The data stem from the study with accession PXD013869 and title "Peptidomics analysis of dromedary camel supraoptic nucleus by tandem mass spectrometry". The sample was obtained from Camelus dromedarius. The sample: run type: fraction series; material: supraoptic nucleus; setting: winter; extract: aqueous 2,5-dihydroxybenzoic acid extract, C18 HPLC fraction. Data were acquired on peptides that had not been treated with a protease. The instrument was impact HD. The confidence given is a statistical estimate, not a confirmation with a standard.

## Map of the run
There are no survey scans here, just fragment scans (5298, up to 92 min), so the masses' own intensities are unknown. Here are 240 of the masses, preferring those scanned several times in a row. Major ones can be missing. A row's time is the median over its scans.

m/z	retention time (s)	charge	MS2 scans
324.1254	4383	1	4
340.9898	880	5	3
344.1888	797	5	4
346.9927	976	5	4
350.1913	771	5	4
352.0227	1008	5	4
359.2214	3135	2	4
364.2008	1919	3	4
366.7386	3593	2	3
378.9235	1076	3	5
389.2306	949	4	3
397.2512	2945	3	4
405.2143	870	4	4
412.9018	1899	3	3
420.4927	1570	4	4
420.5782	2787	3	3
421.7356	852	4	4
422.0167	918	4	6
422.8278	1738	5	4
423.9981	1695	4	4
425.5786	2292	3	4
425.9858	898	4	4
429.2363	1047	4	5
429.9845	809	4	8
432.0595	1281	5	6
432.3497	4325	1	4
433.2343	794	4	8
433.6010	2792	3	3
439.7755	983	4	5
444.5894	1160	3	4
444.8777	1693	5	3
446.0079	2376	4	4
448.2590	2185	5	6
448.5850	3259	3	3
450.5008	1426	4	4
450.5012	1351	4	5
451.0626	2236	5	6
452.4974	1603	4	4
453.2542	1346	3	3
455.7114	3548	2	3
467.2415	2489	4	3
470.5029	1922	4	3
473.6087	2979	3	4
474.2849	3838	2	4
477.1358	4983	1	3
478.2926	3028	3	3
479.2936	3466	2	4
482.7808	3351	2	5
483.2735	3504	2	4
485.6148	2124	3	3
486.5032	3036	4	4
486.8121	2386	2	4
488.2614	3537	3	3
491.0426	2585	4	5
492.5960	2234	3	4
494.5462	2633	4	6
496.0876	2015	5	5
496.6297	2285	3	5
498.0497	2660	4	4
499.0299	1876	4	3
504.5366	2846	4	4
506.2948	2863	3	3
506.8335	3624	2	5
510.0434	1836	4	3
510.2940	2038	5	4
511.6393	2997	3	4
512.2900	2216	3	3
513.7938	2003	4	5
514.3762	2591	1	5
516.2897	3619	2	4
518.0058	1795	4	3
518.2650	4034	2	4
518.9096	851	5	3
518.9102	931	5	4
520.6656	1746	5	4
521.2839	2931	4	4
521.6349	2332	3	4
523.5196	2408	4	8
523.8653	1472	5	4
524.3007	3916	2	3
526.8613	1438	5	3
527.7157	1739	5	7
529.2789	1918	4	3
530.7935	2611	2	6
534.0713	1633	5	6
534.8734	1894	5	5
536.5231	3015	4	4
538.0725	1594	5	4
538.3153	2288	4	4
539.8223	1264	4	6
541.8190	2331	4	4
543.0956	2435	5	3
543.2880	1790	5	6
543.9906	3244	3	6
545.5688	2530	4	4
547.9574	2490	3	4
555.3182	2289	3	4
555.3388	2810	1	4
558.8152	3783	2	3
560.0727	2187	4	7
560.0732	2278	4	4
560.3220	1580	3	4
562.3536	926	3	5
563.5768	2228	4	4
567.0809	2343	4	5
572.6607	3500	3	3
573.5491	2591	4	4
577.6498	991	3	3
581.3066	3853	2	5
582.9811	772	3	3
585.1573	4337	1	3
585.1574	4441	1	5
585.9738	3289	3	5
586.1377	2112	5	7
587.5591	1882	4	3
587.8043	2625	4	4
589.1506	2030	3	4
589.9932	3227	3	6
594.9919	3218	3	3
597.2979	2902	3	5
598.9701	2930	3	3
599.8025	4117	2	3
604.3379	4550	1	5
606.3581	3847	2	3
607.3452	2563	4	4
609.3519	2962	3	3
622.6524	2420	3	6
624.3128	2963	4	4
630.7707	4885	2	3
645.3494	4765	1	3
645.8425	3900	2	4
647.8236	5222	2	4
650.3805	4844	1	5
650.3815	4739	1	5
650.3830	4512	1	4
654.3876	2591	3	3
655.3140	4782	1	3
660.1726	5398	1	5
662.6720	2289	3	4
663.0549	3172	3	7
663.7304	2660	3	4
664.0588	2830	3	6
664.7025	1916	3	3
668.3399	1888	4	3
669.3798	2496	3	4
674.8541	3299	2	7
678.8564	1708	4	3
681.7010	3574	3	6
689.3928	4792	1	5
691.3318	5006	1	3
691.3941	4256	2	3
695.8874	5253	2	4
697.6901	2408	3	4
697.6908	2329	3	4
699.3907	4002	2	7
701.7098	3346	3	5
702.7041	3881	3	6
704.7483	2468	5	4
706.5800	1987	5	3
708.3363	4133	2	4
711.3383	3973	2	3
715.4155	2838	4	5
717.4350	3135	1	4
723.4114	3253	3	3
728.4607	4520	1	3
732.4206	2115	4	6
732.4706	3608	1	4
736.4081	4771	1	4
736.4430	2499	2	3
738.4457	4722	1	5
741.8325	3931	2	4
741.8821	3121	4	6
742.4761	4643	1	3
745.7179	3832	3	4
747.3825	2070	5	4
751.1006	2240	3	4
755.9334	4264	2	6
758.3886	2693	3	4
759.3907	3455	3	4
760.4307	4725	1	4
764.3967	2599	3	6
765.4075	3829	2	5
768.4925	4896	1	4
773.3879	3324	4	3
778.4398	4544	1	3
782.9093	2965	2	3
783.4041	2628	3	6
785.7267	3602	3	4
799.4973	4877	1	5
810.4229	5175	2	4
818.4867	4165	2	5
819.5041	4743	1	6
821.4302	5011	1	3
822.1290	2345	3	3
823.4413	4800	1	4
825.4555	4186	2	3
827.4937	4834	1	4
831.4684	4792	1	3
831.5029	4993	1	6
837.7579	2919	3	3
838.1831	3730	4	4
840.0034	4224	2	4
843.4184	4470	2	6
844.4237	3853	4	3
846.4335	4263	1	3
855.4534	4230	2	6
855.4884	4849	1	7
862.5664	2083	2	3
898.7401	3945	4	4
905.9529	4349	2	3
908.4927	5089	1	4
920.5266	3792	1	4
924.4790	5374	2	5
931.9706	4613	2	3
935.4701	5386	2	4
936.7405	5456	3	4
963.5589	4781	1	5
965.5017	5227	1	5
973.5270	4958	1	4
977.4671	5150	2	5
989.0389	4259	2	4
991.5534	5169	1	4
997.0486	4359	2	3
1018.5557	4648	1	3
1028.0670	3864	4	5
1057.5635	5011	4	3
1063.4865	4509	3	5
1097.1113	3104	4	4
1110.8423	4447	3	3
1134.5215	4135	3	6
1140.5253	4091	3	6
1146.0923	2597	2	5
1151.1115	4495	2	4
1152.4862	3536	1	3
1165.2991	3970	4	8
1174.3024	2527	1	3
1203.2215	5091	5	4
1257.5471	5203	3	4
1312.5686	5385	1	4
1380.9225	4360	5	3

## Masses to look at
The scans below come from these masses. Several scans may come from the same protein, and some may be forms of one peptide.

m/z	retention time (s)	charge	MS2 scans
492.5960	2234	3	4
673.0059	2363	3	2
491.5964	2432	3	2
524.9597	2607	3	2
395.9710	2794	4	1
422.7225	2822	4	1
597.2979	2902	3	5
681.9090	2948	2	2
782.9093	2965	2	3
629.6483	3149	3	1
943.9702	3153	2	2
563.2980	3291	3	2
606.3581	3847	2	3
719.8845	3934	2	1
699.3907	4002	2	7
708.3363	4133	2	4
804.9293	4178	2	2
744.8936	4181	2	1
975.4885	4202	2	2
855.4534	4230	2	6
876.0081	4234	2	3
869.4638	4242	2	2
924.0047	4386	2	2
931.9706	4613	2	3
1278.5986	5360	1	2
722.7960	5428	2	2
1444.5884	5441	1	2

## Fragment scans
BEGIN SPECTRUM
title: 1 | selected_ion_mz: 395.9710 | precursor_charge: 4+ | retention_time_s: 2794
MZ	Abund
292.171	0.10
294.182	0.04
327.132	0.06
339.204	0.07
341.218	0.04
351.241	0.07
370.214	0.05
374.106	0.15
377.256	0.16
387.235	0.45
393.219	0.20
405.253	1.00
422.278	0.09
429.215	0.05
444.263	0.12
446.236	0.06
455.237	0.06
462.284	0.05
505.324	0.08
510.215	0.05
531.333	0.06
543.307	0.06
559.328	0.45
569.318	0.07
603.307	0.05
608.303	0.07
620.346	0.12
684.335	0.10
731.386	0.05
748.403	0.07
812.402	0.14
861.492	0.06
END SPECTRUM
Putative peptide: KYLPGPLQDM[Oxidation]FKK - 0.99
Source protein: Complexin-1 (Cadr_000002409, A0A5N4EI57)
Marked peaks: b2 292.171 | int PLQ 339.204 | a3 377.256 | b3-H2O 387.235 | b3 405.253 | y3 422.278 | a5 531.333 | b5 559.328 | y4 569.318 | y5-CH4SO 620.346 | y5 684.335 | y6-CH4SO 748.403 | y6 812.402 | y7-CH4SO 861.492

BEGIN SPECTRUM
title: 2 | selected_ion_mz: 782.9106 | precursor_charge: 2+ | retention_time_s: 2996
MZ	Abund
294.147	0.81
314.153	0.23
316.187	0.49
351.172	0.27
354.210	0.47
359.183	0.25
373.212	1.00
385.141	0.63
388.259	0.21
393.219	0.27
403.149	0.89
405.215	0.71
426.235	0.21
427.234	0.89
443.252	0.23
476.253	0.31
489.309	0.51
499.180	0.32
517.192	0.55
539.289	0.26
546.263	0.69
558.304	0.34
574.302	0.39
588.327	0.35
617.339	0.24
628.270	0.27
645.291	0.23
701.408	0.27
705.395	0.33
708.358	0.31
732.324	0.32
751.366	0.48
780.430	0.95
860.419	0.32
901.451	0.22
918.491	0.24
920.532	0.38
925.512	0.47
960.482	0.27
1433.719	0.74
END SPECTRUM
Putative peptide: DGTENKSKFGANAIL - 0.90
Source protein: Enolase (Cadr_000013178, A0A5N4DC45)
Marked peaks: b4-H2O 385.141 | b4 403.149 | b5-H2O 499.180 | b5 517.192 | b6-NH3 628.270 | b6 645.291 | y7 705.395 | b14-H2O++ 708.358 | b7 732.324 | b8 860.419 | y9 920.532 | b14 1433.719

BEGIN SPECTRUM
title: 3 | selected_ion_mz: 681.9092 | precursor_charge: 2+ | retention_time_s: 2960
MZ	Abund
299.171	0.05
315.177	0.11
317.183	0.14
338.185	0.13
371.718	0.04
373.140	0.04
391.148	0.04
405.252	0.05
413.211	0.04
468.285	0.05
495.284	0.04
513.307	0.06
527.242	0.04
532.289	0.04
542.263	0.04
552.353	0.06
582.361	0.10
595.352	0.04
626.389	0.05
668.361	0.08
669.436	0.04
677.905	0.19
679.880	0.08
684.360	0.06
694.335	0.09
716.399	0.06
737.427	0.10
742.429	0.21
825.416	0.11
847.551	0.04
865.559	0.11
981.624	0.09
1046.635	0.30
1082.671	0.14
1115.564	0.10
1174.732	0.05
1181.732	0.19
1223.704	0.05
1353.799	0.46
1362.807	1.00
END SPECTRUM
Putative peptide: STKPVLNKLTVY - 0.99
Source protein: ceramidase (Cadr_000026560, A0A5N4CFI8)
Marked peaks: b3-H2O 299.171 | b3 317.183 | y4 495.284 | b5 513.307 | int PVLNK 552.353 | b11-H2O++ 582.361 | b6 626.389 | y6 737.427 | b9 981.624 | y9 1046.635 | b10 1082.671 | y10 1174.732 | b11 1181.732 | precursor 1362.807

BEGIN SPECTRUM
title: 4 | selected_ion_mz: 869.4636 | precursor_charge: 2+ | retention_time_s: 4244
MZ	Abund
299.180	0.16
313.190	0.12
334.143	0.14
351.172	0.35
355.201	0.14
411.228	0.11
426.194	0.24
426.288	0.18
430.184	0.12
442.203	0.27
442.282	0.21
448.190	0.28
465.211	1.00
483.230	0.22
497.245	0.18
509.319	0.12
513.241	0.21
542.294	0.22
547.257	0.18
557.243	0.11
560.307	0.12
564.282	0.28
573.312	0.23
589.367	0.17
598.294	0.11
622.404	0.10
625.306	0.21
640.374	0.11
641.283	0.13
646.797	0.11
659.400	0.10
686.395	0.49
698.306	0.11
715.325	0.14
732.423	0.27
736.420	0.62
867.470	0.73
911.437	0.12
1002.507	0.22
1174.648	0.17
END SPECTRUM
Putative peptide: VVARYFPAGNVVNQGF - 0.90
Source protein: Golgi-associated plant pathogenesis-related protein 1 (Cadr_000015871, A0A5N4E8L9)
Marked peaks: int NVV 313.190 | y3-NH3 334.143 | y3 351.172 | b4 426.288 | y4-NH3 448.190 | y4 465.211 | y5-NH3 547.257 | y5 564.282 | b6 736.420 | y10 1002.507 | b11 1174.648

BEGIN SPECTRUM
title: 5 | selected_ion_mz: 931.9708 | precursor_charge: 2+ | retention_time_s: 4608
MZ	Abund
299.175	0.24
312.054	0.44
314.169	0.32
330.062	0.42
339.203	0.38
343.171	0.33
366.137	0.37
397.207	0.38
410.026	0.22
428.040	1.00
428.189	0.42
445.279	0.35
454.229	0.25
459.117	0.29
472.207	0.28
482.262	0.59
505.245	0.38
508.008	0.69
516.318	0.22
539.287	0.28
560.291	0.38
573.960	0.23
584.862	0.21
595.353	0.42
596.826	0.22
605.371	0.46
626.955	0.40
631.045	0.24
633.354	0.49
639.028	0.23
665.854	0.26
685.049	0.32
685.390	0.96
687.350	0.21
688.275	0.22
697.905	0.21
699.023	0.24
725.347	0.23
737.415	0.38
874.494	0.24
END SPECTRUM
Putative peptide: AELPALDMGGTSDPYVKV - 0.60
Source protein: Synaptotagmin (Cadr_000023010, A0A5N4CJF3), if the peptide is right
Marked peaks: b3 314.169 | b5 482.262 | b6 595.353 | y5 605.371

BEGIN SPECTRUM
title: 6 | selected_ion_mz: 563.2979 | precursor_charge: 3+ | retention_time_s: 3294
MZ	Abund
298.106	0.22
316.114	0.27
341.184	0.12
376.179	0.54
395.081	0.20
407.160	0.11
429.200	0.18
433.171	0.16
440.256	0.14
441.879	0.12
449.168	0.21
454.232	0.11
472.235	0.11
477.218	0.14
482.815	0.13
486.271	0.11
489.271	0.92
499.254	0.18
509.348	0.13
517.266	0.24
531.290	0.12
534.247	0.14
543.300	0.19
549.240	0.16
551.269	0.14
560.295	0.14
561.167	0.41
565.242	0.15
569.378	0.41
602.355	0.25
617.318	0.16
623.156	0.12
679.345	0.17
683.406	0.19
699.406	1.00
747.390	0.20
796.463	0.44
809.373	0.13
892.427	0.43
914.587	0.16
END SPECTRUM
Putative peptide: PMFTGKTEPPILGKGD - 0.90
Source protein: G protein-regulated inducer of neurite outgrowth 1 (Cadr_000025805, A0A5N4CLY9)
Marked peaks: y4 376.179 | y5-NH3 472.235 | b4 477.218 | y5 489.271 | int PILGK 509.348 | b5 534.247 | y6 602.355 | y7 699.406 | y8 796.463 | b8 892.427

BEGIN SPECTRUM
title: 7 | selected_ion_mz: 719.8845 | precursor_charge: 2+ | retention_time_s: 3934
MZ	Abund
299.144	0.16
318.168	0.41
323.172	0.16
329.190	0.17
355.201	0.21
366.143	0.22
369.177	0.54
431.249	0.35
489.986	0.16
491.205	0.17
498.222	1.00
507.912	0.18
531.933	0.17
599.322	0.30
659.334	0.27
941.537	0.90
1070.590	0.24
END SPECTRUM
Putative peptide: PAAEEPSRAVLDAL - 0.90
Source protein: Microtubule-associated protein 1B (Cadr_000004268, A0A5N4EDJ0)
Marked peaks: y3 318.168 | b4 369.177 | y4 431.249 | b5 498.222 | y9 941.537 | y10 1070.590

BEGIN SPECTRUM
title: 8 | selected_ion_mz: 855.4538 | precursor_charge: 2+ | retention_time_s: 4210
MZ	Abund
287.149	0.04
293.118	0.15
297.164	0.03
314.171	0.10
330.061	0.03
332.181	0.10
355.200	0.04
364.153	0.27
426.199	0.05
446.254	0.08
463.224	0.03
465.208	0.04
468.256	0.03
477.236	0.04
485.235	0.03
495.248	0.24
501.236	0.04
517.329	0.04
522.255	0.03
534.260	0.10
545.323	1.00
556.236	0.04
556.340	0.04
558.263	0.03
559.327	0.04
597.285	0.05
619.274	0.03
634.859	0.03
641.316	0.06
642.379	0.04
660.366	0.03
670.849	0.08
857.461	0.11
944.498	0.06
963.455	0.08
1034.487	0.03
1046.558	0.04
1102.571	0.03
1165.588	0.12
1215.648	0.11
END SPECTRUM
Putative peptide: FRAAVPSGASTGIYEAL - 0.99
Source protein: Enolase (Cadr_000013178, A0A5N4DC45)
Marked peaks: b2-NH3 287.149 | y3-H2O 314.171 | y3 332.181 | int AVPS 355.200 | int YEA 364.153 | b4 446.254 | int GIYE 463.224 | y4-H2O 477.236 | y4 495.248 | int PSGAST 501.236 | a5 517.329 | b5 545.323 | b6 642.379 | b9 857.461 | b10 944.498 | b12 1102.571 | y12 1165.588 | b13 1215.648

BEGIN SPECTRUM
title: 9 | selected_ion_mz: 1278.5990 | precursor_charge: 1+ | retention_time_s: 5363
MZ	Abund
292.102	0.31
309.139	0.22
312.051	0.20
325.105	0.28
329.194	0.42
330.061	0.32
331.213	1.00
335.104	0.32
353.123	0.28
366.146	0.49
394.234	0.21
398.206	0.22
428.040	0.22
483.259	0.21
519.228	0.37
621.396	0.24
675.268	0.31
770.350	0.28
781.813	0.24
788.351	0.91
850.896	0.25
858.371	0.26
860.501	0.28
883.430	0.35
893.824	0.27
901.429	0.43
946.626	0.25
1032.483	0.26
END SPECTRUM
Putative peptide: DEAGGSTGLLMDL - 0.90
Source protein: COP9 signalosome complex subunit 9 (Cadr_000007633, A0A5N4E798)
Marked peaks: b8 675.268 | b9 788.351 | b10-H2O 883.430 | b10 901.429 | b11 1032.483

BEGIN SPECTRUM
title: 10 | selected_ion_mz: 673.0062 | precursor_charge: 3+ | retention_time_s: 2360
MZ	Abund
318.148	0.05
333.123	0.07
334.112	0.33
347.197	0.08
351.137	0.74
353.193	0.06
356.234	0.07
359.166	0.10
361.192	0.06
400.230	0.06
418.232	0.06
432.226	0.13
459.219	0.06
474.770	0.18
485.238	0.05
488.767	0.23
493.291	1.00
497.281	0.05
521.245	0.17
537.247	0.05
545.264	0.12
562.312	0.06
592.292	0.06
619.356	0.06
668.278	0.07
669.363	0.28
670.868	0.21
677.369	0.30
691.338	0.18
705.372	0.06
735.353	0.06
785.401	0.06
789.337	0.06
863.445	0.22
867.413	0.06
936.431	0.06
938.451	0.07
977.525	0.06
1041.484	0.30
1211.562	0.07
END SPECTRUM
Putative peptide: KQVHPDTGISSKAM[Oxidation]GIMNS - 0.60 / KQVHPDTGISSKAMGIM[Oxidation]NS - 0.35
Source protein: Histone H4 (Cadr_000022244, A0A5N4CT25)
Marked peaks for the leading candidate: y3-H2O 333.123 | y3-NH3 334.112 | y3 351.137 | b6++ 353.193 | b3 356.234 | b8++ 432.226 | b9++ 488.767 | b4 493.291 | y5 521.245 | y6 668.278 | b6 705.372 | b8 863.445 | y8 867.413 | y9-H2O 936.431 | y10 1041.484

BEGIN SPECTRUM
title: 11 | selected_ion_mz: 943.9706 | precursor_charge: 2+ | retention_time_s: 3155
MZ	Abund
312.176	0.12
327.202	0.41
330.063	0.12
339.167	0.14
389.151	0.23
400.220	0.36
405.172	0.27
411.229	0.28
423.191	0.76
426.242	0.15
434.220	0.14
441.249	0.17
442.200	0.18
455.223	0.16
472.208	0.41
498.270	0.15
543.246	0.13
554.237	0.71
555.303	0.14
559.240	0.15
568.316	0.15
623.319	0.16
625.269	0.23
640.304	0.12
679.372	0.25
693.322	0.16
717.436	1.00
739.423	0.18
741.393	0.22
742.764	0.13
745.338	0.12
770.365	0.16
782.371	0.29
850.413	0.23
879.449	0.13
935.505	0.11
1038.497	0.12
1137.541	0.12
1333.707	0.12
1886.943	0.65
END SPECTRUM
Putative peptide: NVINGGSHAGNKLAMQEF - 0.90
Source protein: Enolase (Cadr_000013178, A0A5N4DC45)
Marked peaks: b3 327.202 | int MQE 389.151 | y3 423.191 | b4 441.249 | b5 498.270 | y4 554.237 | b13-NH3++ 623.319 | y5 625.269 | b14 1333.707 | precursor 1886.943

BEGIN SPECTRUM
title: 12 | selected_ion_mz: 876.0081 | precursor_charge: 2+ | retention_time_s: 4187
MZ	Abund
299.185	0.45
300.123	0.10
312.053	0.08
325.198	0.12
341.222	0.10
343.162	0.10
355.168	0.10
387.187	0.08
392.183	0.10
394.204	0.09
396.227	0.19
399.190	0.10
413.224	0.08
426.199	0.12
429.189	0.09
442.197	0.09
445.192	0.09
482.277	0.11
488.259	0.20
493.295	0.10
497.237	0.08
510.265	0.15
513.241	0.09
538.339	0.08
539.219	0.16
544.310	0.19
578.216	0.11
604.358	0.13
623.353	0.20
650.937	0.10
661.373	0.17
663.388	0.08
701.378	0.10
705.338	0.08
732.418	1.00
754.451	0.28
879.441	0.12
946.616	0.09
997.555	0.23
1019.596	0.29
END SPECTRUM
Putative peptide: RAAPPPAAPPAPLGAGNLL - 0.90
Source protein: AP-2 complex subunit alpha (Cadr_000012047, A0A5N4DQF3)
Marked peaks: b3 299.185 | y3-H2O 341.222 | int PLGAG 396.227 | b5 493.295 | y6 544.310 | b13++ 604.358 | b7 661.373 | b8 732.418 | y8 754.451 | b11 997.555 | y11 1019.596

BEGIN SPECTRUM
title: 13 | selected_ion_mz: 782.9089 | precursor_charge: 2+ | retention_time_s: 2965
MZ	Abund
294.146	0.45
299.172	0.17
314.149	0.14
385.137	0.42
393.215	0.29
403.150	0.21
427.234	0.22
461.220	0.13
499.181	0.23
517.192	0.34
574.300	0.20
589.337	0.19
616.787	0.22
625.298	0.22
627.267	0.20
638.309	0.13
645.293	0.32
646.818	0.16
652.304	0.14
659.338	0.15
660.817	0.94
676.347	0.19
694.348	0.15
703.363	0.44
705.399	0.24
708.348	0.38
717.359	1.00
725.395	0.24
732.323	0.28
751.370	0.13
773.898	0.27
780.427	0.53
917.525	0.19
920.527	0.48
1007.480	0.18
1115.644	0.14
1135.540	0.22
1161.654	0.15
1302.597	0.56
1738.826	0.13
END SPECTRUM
Same precursor as scan 2. The peaks in common include that scan's b4, b5, b6, b7, y7 and y9.
Putative peptide: DGTENKSKFGANAIL - 0.99
Source protein: Enolase (Cadr_000013178, A0A5N4DC45)
Marked peaks: int NAI 299.172 | int GANA 314.149 | b4-H2O 385.137 | b4 403.150 | b5-H2O 499.181 | b5 517.192 | b12-NH3++ 616.787 | b12++ 625.298 | b6 645.293 | b13-NH3++ 652.304 | b13++ 660.817 | y7 705.399 | b14-H2O++ 708.348 | b14++ 717.359 | y14++ 725.395 | b7 732.323 | precursor-H2O++ 773.898 | y9 920.527 | b9 1007.480 | b11 1135.540

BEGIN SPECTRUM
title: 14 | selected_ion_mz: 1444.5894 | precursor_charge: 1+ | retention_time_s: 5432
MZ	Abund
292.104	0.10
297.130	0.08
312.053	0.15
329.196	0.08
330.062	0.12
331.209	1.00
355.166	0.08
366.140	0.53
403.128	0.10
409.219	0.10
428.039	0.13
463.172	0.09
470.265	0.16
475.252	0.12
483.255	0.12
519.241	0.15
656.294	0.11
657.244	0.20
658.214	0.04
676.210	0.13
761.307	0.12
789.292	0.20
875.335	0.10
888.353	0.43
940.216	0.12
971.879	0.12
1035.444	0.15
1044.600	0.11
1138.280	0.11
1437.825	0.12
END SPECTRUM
Putative peptide: DTNDDDIVFEDF - 0.90
Source protein: Beta-arrestin-1 (Cadr_000015253, A0A5N4DMY2)
Marked peaks: y5 656.294 | b6 676.210 | b7 789.292 | b8 888.353 | b9 1035.444

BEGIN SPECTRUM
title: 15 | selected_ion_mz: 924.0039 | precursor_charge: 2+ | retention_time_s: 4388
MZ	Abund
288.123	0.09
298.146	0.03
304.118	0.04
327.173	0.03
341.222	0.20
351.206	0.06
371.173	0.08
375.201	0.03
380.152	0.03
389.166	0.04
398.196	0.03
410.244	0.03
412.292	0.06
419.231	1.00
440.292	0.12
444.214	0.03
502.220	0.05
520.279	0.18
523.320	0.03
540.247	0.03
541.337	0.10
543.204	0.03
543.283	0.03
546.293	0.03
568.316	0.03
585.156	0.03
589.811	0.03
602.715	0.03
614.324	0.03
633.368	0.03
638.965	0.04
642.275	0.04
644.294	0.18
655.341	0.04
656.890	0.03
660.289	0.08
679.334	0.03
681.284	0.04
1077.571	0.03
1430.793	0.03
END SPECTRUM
Putative peptide: IQVVTTEGRTELTPVGF - 0.90
Source protein: Dihydropteridine reductase (Cadr_000002222, A0A5N4EEK7)
Marked peaks: int TEG 288.123 | b3 341.222 | a4 412.292 | y4 419.231 | b4 440.292 | y5 520.279 | b5-H2O 523.320 | b5 541.337 | y6 633.368

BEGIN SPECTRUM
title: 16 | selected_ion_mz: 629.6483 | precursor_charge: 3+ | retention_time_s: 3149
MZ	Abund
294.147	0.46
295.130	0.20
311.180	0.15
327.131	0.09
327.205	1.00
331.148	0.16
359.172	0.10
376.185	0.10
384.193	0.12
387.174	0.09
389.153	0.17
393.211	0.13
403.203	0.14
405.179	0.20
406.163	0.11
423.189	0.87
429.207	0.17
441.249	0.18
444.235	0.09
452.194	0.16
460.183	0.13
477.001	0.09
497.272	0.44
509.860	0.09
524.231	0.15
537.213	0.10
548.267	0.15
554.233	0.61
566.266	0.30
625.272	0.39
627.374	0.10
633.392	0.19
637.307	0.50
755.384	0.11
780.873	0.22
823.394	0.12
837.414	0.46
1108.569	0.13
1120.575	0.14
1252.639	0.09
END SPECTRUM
Same neutral mass as scan 11, in a different charge state and at about the same time. Recurring here: scan 11's b3, b4, y3, y4 and y5.
Putative peptide: NVINGGSHAGNKLAMQEF - 0.90
Source protein: Enolase (Cadr_000013178, A0A5N4DC45)
Marked peaks: y2 295.130 | b3 327.205 | int AMQ 331.148 | int MQE 389.153 | y3-H2O 405.179 | y3-NH3 406.163 | y3 423.189 | b4 441.249 | y4 554.233 | y5 625.272 | y15++ 780.873 | y16++ 837.414

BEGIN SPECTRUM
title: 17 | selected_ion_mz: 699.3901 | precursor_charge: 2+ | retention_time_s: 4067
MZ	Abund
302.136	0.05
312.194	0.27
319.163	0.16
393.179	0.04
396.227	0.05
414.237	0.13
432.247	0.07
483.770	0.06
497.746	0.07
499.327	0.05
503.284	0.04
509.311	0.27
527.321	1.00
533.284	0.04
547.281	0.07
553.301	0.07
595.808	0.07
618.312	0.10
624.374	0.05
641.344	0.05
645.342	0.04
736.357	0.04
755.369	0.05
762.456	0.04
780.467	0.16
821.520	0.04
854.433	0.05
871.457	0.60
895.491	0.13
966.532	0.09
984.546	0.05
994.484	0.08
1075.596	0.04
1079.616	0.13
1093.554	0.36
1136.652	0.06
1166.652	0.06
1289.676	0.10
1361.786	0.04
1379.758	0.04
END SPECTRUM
Putative peptide: EGKVLPGVDALSNV - 0.99
Source protein: Phosphoglycerate kinase (Cadr_000003108, A0A5N4C286)
Marked peaks: y3-NH3 302.136 | y3 319.163 | b4-H2O 396.227 | b4 414.237 | y4 432.247 | b10++ 483.770 | a5 499.327 | y5 503.284 | b5-H2O 509.311 | b5 527.321 | int PGVDAL 553.301 | y6 618.312 | b6 624.374 | b8-H2O 762.456 | b8 780.467 | y9-NH3 854.433 | y9 871.457 | b9 895.491 | b10 966.532 | y10 984.546 | b11 1079.616 | b12 1166.652

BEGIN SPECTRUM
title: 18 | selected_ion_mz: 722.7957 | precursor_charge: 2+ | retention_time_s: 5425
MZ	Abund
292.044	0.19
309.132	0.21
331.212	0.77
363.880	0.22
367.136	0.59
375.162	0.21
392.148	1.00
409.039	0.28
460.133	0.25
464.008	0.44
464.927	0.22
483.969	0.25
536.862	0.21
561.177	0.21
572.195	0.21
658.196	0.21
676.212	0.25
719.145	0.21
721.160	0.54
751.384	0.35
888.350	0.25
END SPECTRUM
Putative peptide: DTNDDDIVFEDF - 0.90
Source protein: Beta-arrestin-1 (Cadr_000015253, A0A5N4DMY2)
Marked peaks: y3-H2O 392.148 | int NDDD 460.133 | b5 561.177 | b6-H2O 658.196 | b6 676.212 | b8 888.350

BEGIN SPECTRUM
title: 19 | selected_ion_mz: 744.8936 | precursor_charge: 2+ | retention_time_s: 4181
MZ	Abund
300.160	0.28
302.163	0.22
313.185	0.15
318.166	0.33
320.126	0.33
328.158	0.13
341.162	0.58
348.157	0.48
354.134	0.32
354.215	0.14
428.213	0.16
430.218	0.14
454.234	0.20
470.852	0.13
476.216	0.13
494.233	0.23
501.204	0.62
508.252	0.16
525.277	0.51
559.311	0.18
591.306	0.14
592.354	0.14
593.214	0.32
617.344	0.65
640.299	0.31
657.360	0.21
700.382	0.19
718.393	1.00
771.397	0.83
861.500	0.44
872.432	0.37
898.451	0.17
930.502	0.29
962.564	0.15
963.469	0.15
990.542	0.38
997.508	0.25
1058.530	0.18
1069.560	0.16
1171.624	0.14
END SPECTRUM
Putative peptide: PSRYITPDQLADL - 0.90
Source protein: Enolase (Cadr_000013178, A0A5N4DC45)
Marked peaks: y3-H2O 300.160 | y3 318.166 | int DQLA 428.213 | int PDQL 454.234 | y5 559.311 | b5 617.344 | int PDQLAD 640.299 | b6-H2O 700.382 | b6 718.393 | y7 771.397 | y8 872.432 | b9 1058.530 | b10 1171.624

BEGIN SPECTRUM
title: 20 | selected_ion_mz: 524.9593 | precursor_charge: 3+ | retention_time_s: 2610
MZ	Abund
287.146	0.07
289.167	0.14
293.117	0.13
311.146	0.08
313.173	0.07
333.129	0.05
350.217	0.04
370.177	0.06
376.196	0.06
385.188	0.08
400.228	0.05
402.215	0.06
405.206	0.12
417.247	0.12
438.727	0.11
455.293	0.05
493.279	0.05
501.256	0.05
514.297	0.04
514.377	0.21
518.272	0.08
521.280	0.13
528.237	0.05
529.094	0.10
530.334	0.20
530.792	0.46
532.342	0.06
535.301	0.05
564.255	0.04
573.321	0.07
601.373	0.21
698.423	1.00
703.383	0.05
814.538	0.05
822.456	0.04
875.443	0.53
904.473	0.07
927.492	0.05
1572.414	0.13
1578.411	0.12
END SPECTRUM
Putative peptide: FRVDKGGDPALIRE - 0.99
Source protein: Serine--tRNA ligase, cytoplasmic (Cadr_000010851, A0A5N4DTB6)
Marked peaks: b2-NH3 287.146 | y3 417.247 | b4 518.272 | y4 530.334 | y5 601.373 | y6 698.423 | b6 703.383 | b8 875.443 | y9 927.492

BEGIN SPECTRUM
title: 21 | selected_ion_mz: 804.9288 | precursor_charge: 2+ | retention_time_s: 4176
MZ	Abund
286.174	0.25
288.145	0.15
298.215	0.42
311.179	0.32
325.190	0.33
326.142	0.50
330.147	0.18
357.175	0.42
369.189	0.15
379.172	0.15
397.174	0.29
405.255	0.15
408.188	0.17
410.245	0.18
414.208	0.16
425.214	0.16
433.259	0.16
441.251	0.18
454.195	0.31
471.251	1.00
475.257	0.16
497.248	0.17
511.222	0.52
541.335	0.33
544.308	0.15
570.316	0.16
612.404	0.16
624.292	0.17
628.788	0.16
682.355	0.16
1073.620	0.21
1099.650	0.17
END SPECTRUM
Putative peptide: ATLFGPKGVNIGGAGSY - 0.90
Source protein: Cysteine-rich protein 2 (Cadr_000006560, A0A5N4E0V9)
Marked peaks: b3 286.174 | y4 397.174 | y5 454.195 | y6 511.222 | y7 624.292

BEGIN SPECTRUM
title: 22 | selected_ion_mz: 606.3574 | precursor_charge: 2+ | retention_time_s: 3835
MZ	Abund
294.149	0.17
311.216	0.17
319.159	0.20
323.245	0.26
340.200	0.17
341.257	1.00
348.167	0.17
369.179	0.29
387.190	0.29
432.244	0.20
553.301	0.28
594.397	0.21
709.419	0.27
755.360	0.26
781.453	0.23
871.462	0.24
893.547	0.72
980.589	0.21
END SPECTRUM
Against scan 17, the neutral mass is about 186.07 Da lighter. Shared peaks include that scan's y3, y4 and y9. Moved by the same mass: scan 17's b5 to 341.257 (b3 here), b8 to 594.397 (b6 here), b9 to 709.419 (b7 here), b11 to 893.547 (b9 here), b12 to 980.589 (b10 here).
Putative peptide: KVLPGVDALSNV - 0.99
Source protein: Phosphoglycerate kinase (Cadr_000003108, A0A5N4C286)
Marked peaks: y3 319.159 | b3-H2O 323.245 | b3 341.257 | int PGVD 369.179 | int DALS 387.190 | y4 432.244 | int PGVDAL 553.301 | b6 594.397 | b7 709.419 | y9 871.462 | b9 893.547 | b10 980.589

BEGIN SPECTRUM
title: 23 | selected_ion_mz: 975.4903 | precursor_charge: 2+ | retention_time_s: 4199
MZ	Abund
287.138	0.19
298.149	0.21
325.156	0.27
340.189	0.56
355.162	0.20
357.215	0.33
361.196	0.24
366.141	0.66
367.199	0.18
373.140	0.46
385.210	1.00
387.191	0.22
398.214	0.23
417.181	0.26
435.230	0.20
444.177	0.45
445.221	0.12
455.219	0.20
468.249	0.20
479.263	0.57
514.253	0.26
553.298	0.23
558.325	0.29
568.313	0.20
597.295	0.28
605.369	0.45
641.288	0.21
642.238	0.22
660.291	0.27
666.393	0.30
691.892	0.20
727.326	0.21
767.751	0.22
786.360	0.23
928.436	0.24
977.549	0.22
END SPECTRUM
Putative peptide: AAELPALDM[Oxidation]GGTSDPYVKV - 0.90
Source protein: Synaptotagmin (Cadr_000023010, A0A5N4CJF3)
Marked peaks: int ELP 340.189 | a4 357.215 | b4-H2O 367.199 | b4 385.210 | b6 553.298 | y5 605.369 | b7 666.393 | b9 928.436

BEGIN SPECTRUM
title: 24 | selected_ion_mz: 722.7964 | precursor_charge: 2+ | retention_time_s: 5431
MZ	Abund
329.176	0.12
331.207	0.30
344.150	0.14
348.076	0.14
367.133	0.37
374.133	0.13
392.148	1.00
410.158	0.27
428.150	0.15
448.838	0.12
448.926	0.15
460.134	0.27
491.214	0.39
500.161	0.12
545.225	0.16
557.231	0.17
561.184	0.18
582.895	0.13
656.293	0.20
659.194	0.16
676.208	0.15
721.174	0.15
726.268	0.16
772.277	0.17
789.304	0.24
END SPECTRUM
Same neutral mass as scan 14, in a different charge state and at about the same time. The peaks in common include scan 14's b6, b7 and y5.
Putative peptide: DTNDDDIVFEDF - 0.90
Source protein: Beta-arrestin-1 (Cadr_000015253, A0A5N4DMY2)
Marked peaks: int DDI 344.150 | y3-H2O 392.148 | y3 410.158 | b4-H2O 428.150 | int NDDD 460.134 | int VFED 491.214 | y4 557.231 | b5 561.184 | y5 656.293 | b6-NH3 659.194 | b6 676.208 | b7-NH3 772.277 | b7 789.304

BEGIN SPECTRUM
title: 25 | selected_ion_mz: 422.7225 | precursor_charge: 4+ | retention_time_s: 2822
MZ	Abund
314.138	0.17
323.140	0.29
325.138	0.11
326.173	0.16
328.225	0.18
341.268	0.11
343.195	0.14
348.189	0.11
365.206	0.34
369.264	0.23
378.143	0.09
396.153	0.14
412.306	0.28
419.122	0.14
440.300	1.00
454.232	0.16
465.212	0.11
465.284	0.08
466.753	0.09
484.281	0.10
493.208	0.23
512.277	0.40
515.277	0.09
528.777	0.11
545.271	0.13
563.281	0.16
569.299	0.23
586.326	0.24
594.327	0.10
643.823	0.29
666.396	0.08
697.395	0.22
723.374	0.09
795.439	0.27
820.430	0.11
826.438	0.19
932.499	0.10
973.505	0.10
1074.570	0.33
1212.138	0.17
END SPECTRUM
Putative peptide: ARHFGKEFTPDLQAA - 0.99
Source protein: Hemoglobin subunit beta (HBB, P68231) (or a close relative)
Marked peaks: int TPD 314.138 | int PDL 326.173 | b3 365.206 | int PDLQ 454.232 | a4 484.281 | b4 512.277 | b9-H2O++ 528.777 | b5 569.299 | b11++ 643.823 | b6 697.395 | b7 826.438 | b8 973.505

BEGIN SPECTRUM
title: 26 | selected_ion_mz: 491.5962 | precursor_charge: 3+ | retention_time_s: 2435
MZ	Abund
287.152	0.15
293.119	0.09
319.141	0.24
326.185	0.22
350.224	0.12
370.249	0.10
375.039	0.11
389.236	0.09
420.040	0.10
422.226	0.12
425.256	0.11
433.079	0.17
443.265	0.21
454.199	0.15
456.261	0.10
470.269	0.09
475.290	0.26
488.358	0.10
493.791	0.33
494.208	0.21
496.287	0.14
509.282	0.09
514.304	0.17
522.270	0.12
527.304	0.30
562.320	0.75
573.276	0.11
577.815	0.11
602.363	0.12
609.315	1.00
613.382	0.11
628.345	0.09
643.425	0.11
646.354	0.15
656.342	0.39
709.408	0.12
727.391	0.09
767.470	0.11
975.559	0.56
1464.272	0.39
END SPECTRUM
Putative peptide: ERIAGEASRLAHY - 0.90
Source protein: Histone H4 (Cadr_000022244, A0A5N4CT25)
Marked peaks: y2 319.141 | b4 470.269 | b5-H2O 509.282 | b5 527.304 | b11++ 577.815 | a6 628.345 | b12++ 646.354 | b6 656.342 | b7 727.391

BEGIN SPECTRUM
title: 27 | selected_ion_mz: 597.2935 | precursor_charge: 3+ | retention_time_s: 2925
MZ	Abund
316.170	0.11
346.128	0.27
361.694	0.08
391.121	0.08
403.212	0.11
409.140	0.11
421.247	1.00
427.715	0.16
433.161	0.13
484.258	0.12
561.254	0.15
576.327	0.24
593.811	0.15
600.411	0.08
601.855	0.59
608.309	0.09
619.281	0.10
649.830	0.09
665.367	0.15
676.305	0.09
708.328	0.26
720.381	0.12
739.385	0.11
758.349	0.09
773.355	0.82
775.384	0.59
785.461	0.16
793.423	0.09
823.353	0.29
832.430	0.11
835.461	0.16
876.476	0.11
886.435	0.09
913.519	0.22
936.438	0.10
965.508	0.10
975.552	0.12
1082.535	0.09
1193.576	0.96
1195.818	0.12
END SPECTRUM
Putative peptide: FRSGKYDLDFKSPDD - 0.90
Source protein: Enolase (Cadr_000013178, A0A5N4DC45)
Marked peaks: y3 346.128 | b7++ 427.715 | y4 433.161 | b8++ 484.258 | y5 561.254 | b5 576.327 | y6 708.328 | b6 739.385 | y7 823.353 | y8 936.438 | b9 1082.535

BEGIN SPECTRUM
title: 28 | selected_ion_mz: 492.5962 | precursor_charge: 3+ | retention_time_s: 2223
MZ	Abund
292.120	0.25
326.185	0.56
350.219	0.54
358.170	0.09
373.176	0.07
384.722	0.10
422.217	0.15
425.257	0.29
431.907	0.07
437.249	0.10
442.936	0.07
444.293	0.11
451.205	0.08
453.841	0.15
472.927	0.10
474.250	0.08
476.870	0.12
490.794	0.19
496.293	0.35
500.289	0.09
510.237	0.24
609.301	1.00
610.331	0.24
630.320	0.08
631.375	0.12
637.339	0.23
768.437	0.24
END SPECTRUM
Putative peptide: VHLSGDEKNAVHGL - 0.99
Source protein: Hemoglobin subunit beta (HBB, P68231) (or a close relative)
Marked peaks: y3 326.185 | b3 350.219 | int DEK 373.176 | int NAVH 422.217 | y4 425.257 | b4 437.249 | y5 496.293 | b6 609.301 | y6 610.331

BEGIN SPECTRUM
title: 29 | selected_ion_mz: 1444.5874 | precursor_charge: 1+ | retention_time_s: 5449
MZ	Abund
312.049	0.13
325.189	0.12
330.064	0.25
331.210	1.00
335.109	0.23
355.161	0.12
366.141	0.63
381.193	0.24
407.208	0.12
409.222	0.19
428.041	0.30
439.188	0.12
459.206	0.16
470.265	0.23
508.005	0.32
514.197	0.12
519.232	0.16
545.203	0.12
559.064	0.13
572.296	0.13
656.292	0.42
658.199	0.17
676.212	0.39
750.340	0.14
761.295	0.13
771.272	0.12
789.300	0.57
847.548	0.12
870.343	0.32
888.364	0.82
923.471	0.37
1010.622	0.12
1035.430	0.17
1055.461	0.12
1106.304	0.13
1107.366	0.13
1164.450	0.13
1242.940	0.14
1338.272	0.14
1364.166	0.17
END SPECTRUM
Same neutral mass as scan 24, in a different charge state and at about the same time. Recurring here: that scan's b6, b7 and y5.
Putative peptide: DTNDDDIVFEDF - 0.90
Source protein: Beta-arrestin-1 (Cadr_000015253, A0A5N4DMY2)
Marked peaks: y5 656.292 | b6-H2O 658.199 | b6 676.212 | a7 761.295 | b7-H2O 771.272 | b7 789.300 | b8-H2O 870.343 | b8 888.364 | b9 1035.430 | b10 1164.450

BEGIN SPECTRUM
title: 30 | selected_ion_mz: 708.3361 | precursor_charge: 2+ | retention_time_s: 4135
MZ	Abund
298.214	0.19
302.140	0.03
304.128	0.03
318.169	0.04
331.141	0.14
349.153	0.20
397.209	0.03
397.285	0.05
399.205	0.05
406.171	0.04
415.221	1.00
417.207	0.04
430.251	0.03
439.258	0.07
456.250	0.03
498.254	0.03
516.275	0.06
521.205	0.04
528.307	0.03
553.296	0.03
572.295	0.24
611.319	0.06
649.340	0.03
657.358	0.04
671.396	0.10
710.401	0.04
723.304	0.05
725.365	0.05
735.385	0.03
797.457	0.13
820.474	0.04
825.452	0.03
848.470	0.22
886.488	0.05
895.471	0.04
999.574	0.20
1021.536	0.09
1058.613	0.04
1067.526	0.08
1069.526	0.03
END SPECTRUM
Putative peptide: NSFGDGLNHLDNL - 0.90
Source protein: Hemoglobin subunit beta (HBB, P68231) (or a close relative)
Marked peaks: b3-H2O 331.141 | b3 349.153 | b4 406.171 | y4-H2O 456.250 | b5 521.205 | y5 611.319 | y6 725.365 | y8 895.471 | y10 1067.526

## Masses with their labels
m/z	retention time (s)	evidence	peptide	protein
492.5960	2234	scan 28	VHLSGDEKNAVHGL	HBB (or a close relative)
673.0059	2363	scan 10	KQVHPDTGISSKAM[Oxidation]GIMNS (site uncertain)	Histone H4 (A0A5N4CT25)
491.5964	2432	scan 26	ERIAGEASRLAHY	Histone H4 (A0A5N4CT25)
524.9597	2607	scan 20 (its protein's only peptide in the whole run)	FRVDKGGDPALIRE	Serine--tRNA ligase, cytoplasmic (A0A5N4DTB6) (rests on one peptide)
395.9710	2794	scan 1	KYLPGPLQDM[Oxidation]FKK	Complexin-1 (A0A5N4EI57)
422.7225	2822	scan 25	ARHFGKEFTPDLQAA	HBB (or a close relative)
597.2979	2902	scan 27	FRSGKYDLDFKSPDD	Enolase (A0A5N4DC45)
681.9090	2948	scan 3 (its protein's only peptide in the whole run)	STKPVLNKLTVY	ceramidase (A0A5N4CFI8) (rests on one peptide)
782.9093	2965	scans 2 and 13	DGTENKSKFGANAIL	Enolase (A0A5N4DC45)
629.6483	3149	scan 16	NVINGGSHAGNKLAMQEF	Enolase (A0A5N4DC45)
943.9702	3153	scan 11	NVINGGSHAGNKLAMQEF	Enolase (A0A5N4DC45)
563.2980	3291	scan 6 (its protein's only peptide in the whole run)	PMFTGKTEPPILGKGD	G protein-regulated inducer of neurite outgrowth 1 (A0A5N4CLY9) (rests on one peptide)
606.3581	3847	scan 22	KVLPGVDALSNV	Phosphoglycerate kinase (A0A5N4C286)
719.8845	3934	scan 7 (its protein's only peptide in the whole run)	PAAEEPSRAVLDAL	Microtubule-associated protein 1B (A0A5N4EDJ0) (rests on one peptide)
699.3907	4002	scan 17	EGKVLPGVDALSNV	Phosphoglycerate kinase (A0A5N4C286)
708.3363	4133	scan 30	NSFGDGLNHLDNL	HBB (or a close relative)
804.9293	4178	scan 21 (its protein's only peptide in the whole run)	ATLFGPKGVNIGGAGSY	Cysteine-rich protein 2 (A0A5N4E0V9) (rests on one peptide)
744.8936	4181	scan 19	PSRYITPDQLADL	Enolase (A0A5N4DC45)
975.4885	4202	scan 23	AAELPALDM[Oxidation]GGTSDPYVKV	Synaptotagmin (A0A5N4CJF3)
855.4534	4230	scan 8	FRAAVPSGASTGIYEAL	Enolase (A0A5N4DC45)
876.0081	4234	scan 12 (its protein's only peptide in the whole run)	RAAPPPAAPPAPLGAGNLL	AP-2 complex subunit alpha (A0A5N4DQF3) (rests on one peptide)
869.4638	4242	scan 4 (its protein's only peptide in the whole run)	VVARYFPAGNVVNQGF	Golgi-associated plant pathogenesis-related protein 1 (A0A5N4E8L9) (rests on one peptide)
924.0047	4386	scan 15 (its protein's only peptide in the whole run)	IQVVTTEGRTELTPVGF	Dihydropteridine reductase (A0A5N4EEK7) (rests on one peptide)
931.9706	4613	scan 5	AELPALDMGGTSDPYVKV (uncertain)	Synaptotagmin (A0A5N4CJF3), if the peptide is right
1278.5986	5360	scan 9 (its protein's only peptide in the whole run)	DEAGGSTGLLMDL	COP9 signalosome complex subunit 9 (A0A5N4E798) (rests on one peptide)
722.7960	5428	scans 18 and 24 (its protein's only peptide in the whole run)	DTNDDDIVFEDF	Beta-arrestin-1 (A0A5N4DMY2) (rests on one peptide)
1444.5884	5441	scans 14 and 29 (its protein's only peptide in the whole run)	DTNDDDIVFEDF	Beta-arrestin-1 (A0A5N4DMY2) (rests on one peptide)

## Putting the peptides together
- Scans 2, 8, 11, 13, 16, 19 and 27: 5 peptides of Enolase (Cadr_000013178, A0A5N4DC45). These scans cover residues 41-57, 108-122, 161-178 and 262-289 of its 444 residues.
- Scans 10 and 26: 2 peptides of Histone H4 (Cadr_000022244, A0A5N4CT25). These scans cover residues 85-103 and 110-122 of its 323 residues.
- Scans 17 and 22: 2 peptides of Phosphoglycerate kinase (Cadr_000003108, A0A5N4C286). These scans cover residues 404-417 of its 417 residues.
- Scans 25, 28 and 30: 3 peptides of Hemoglobin subunit beta (HBB, P68231). These scans cover residues 2-15, 70-82 and 116-130 of its 147 residues.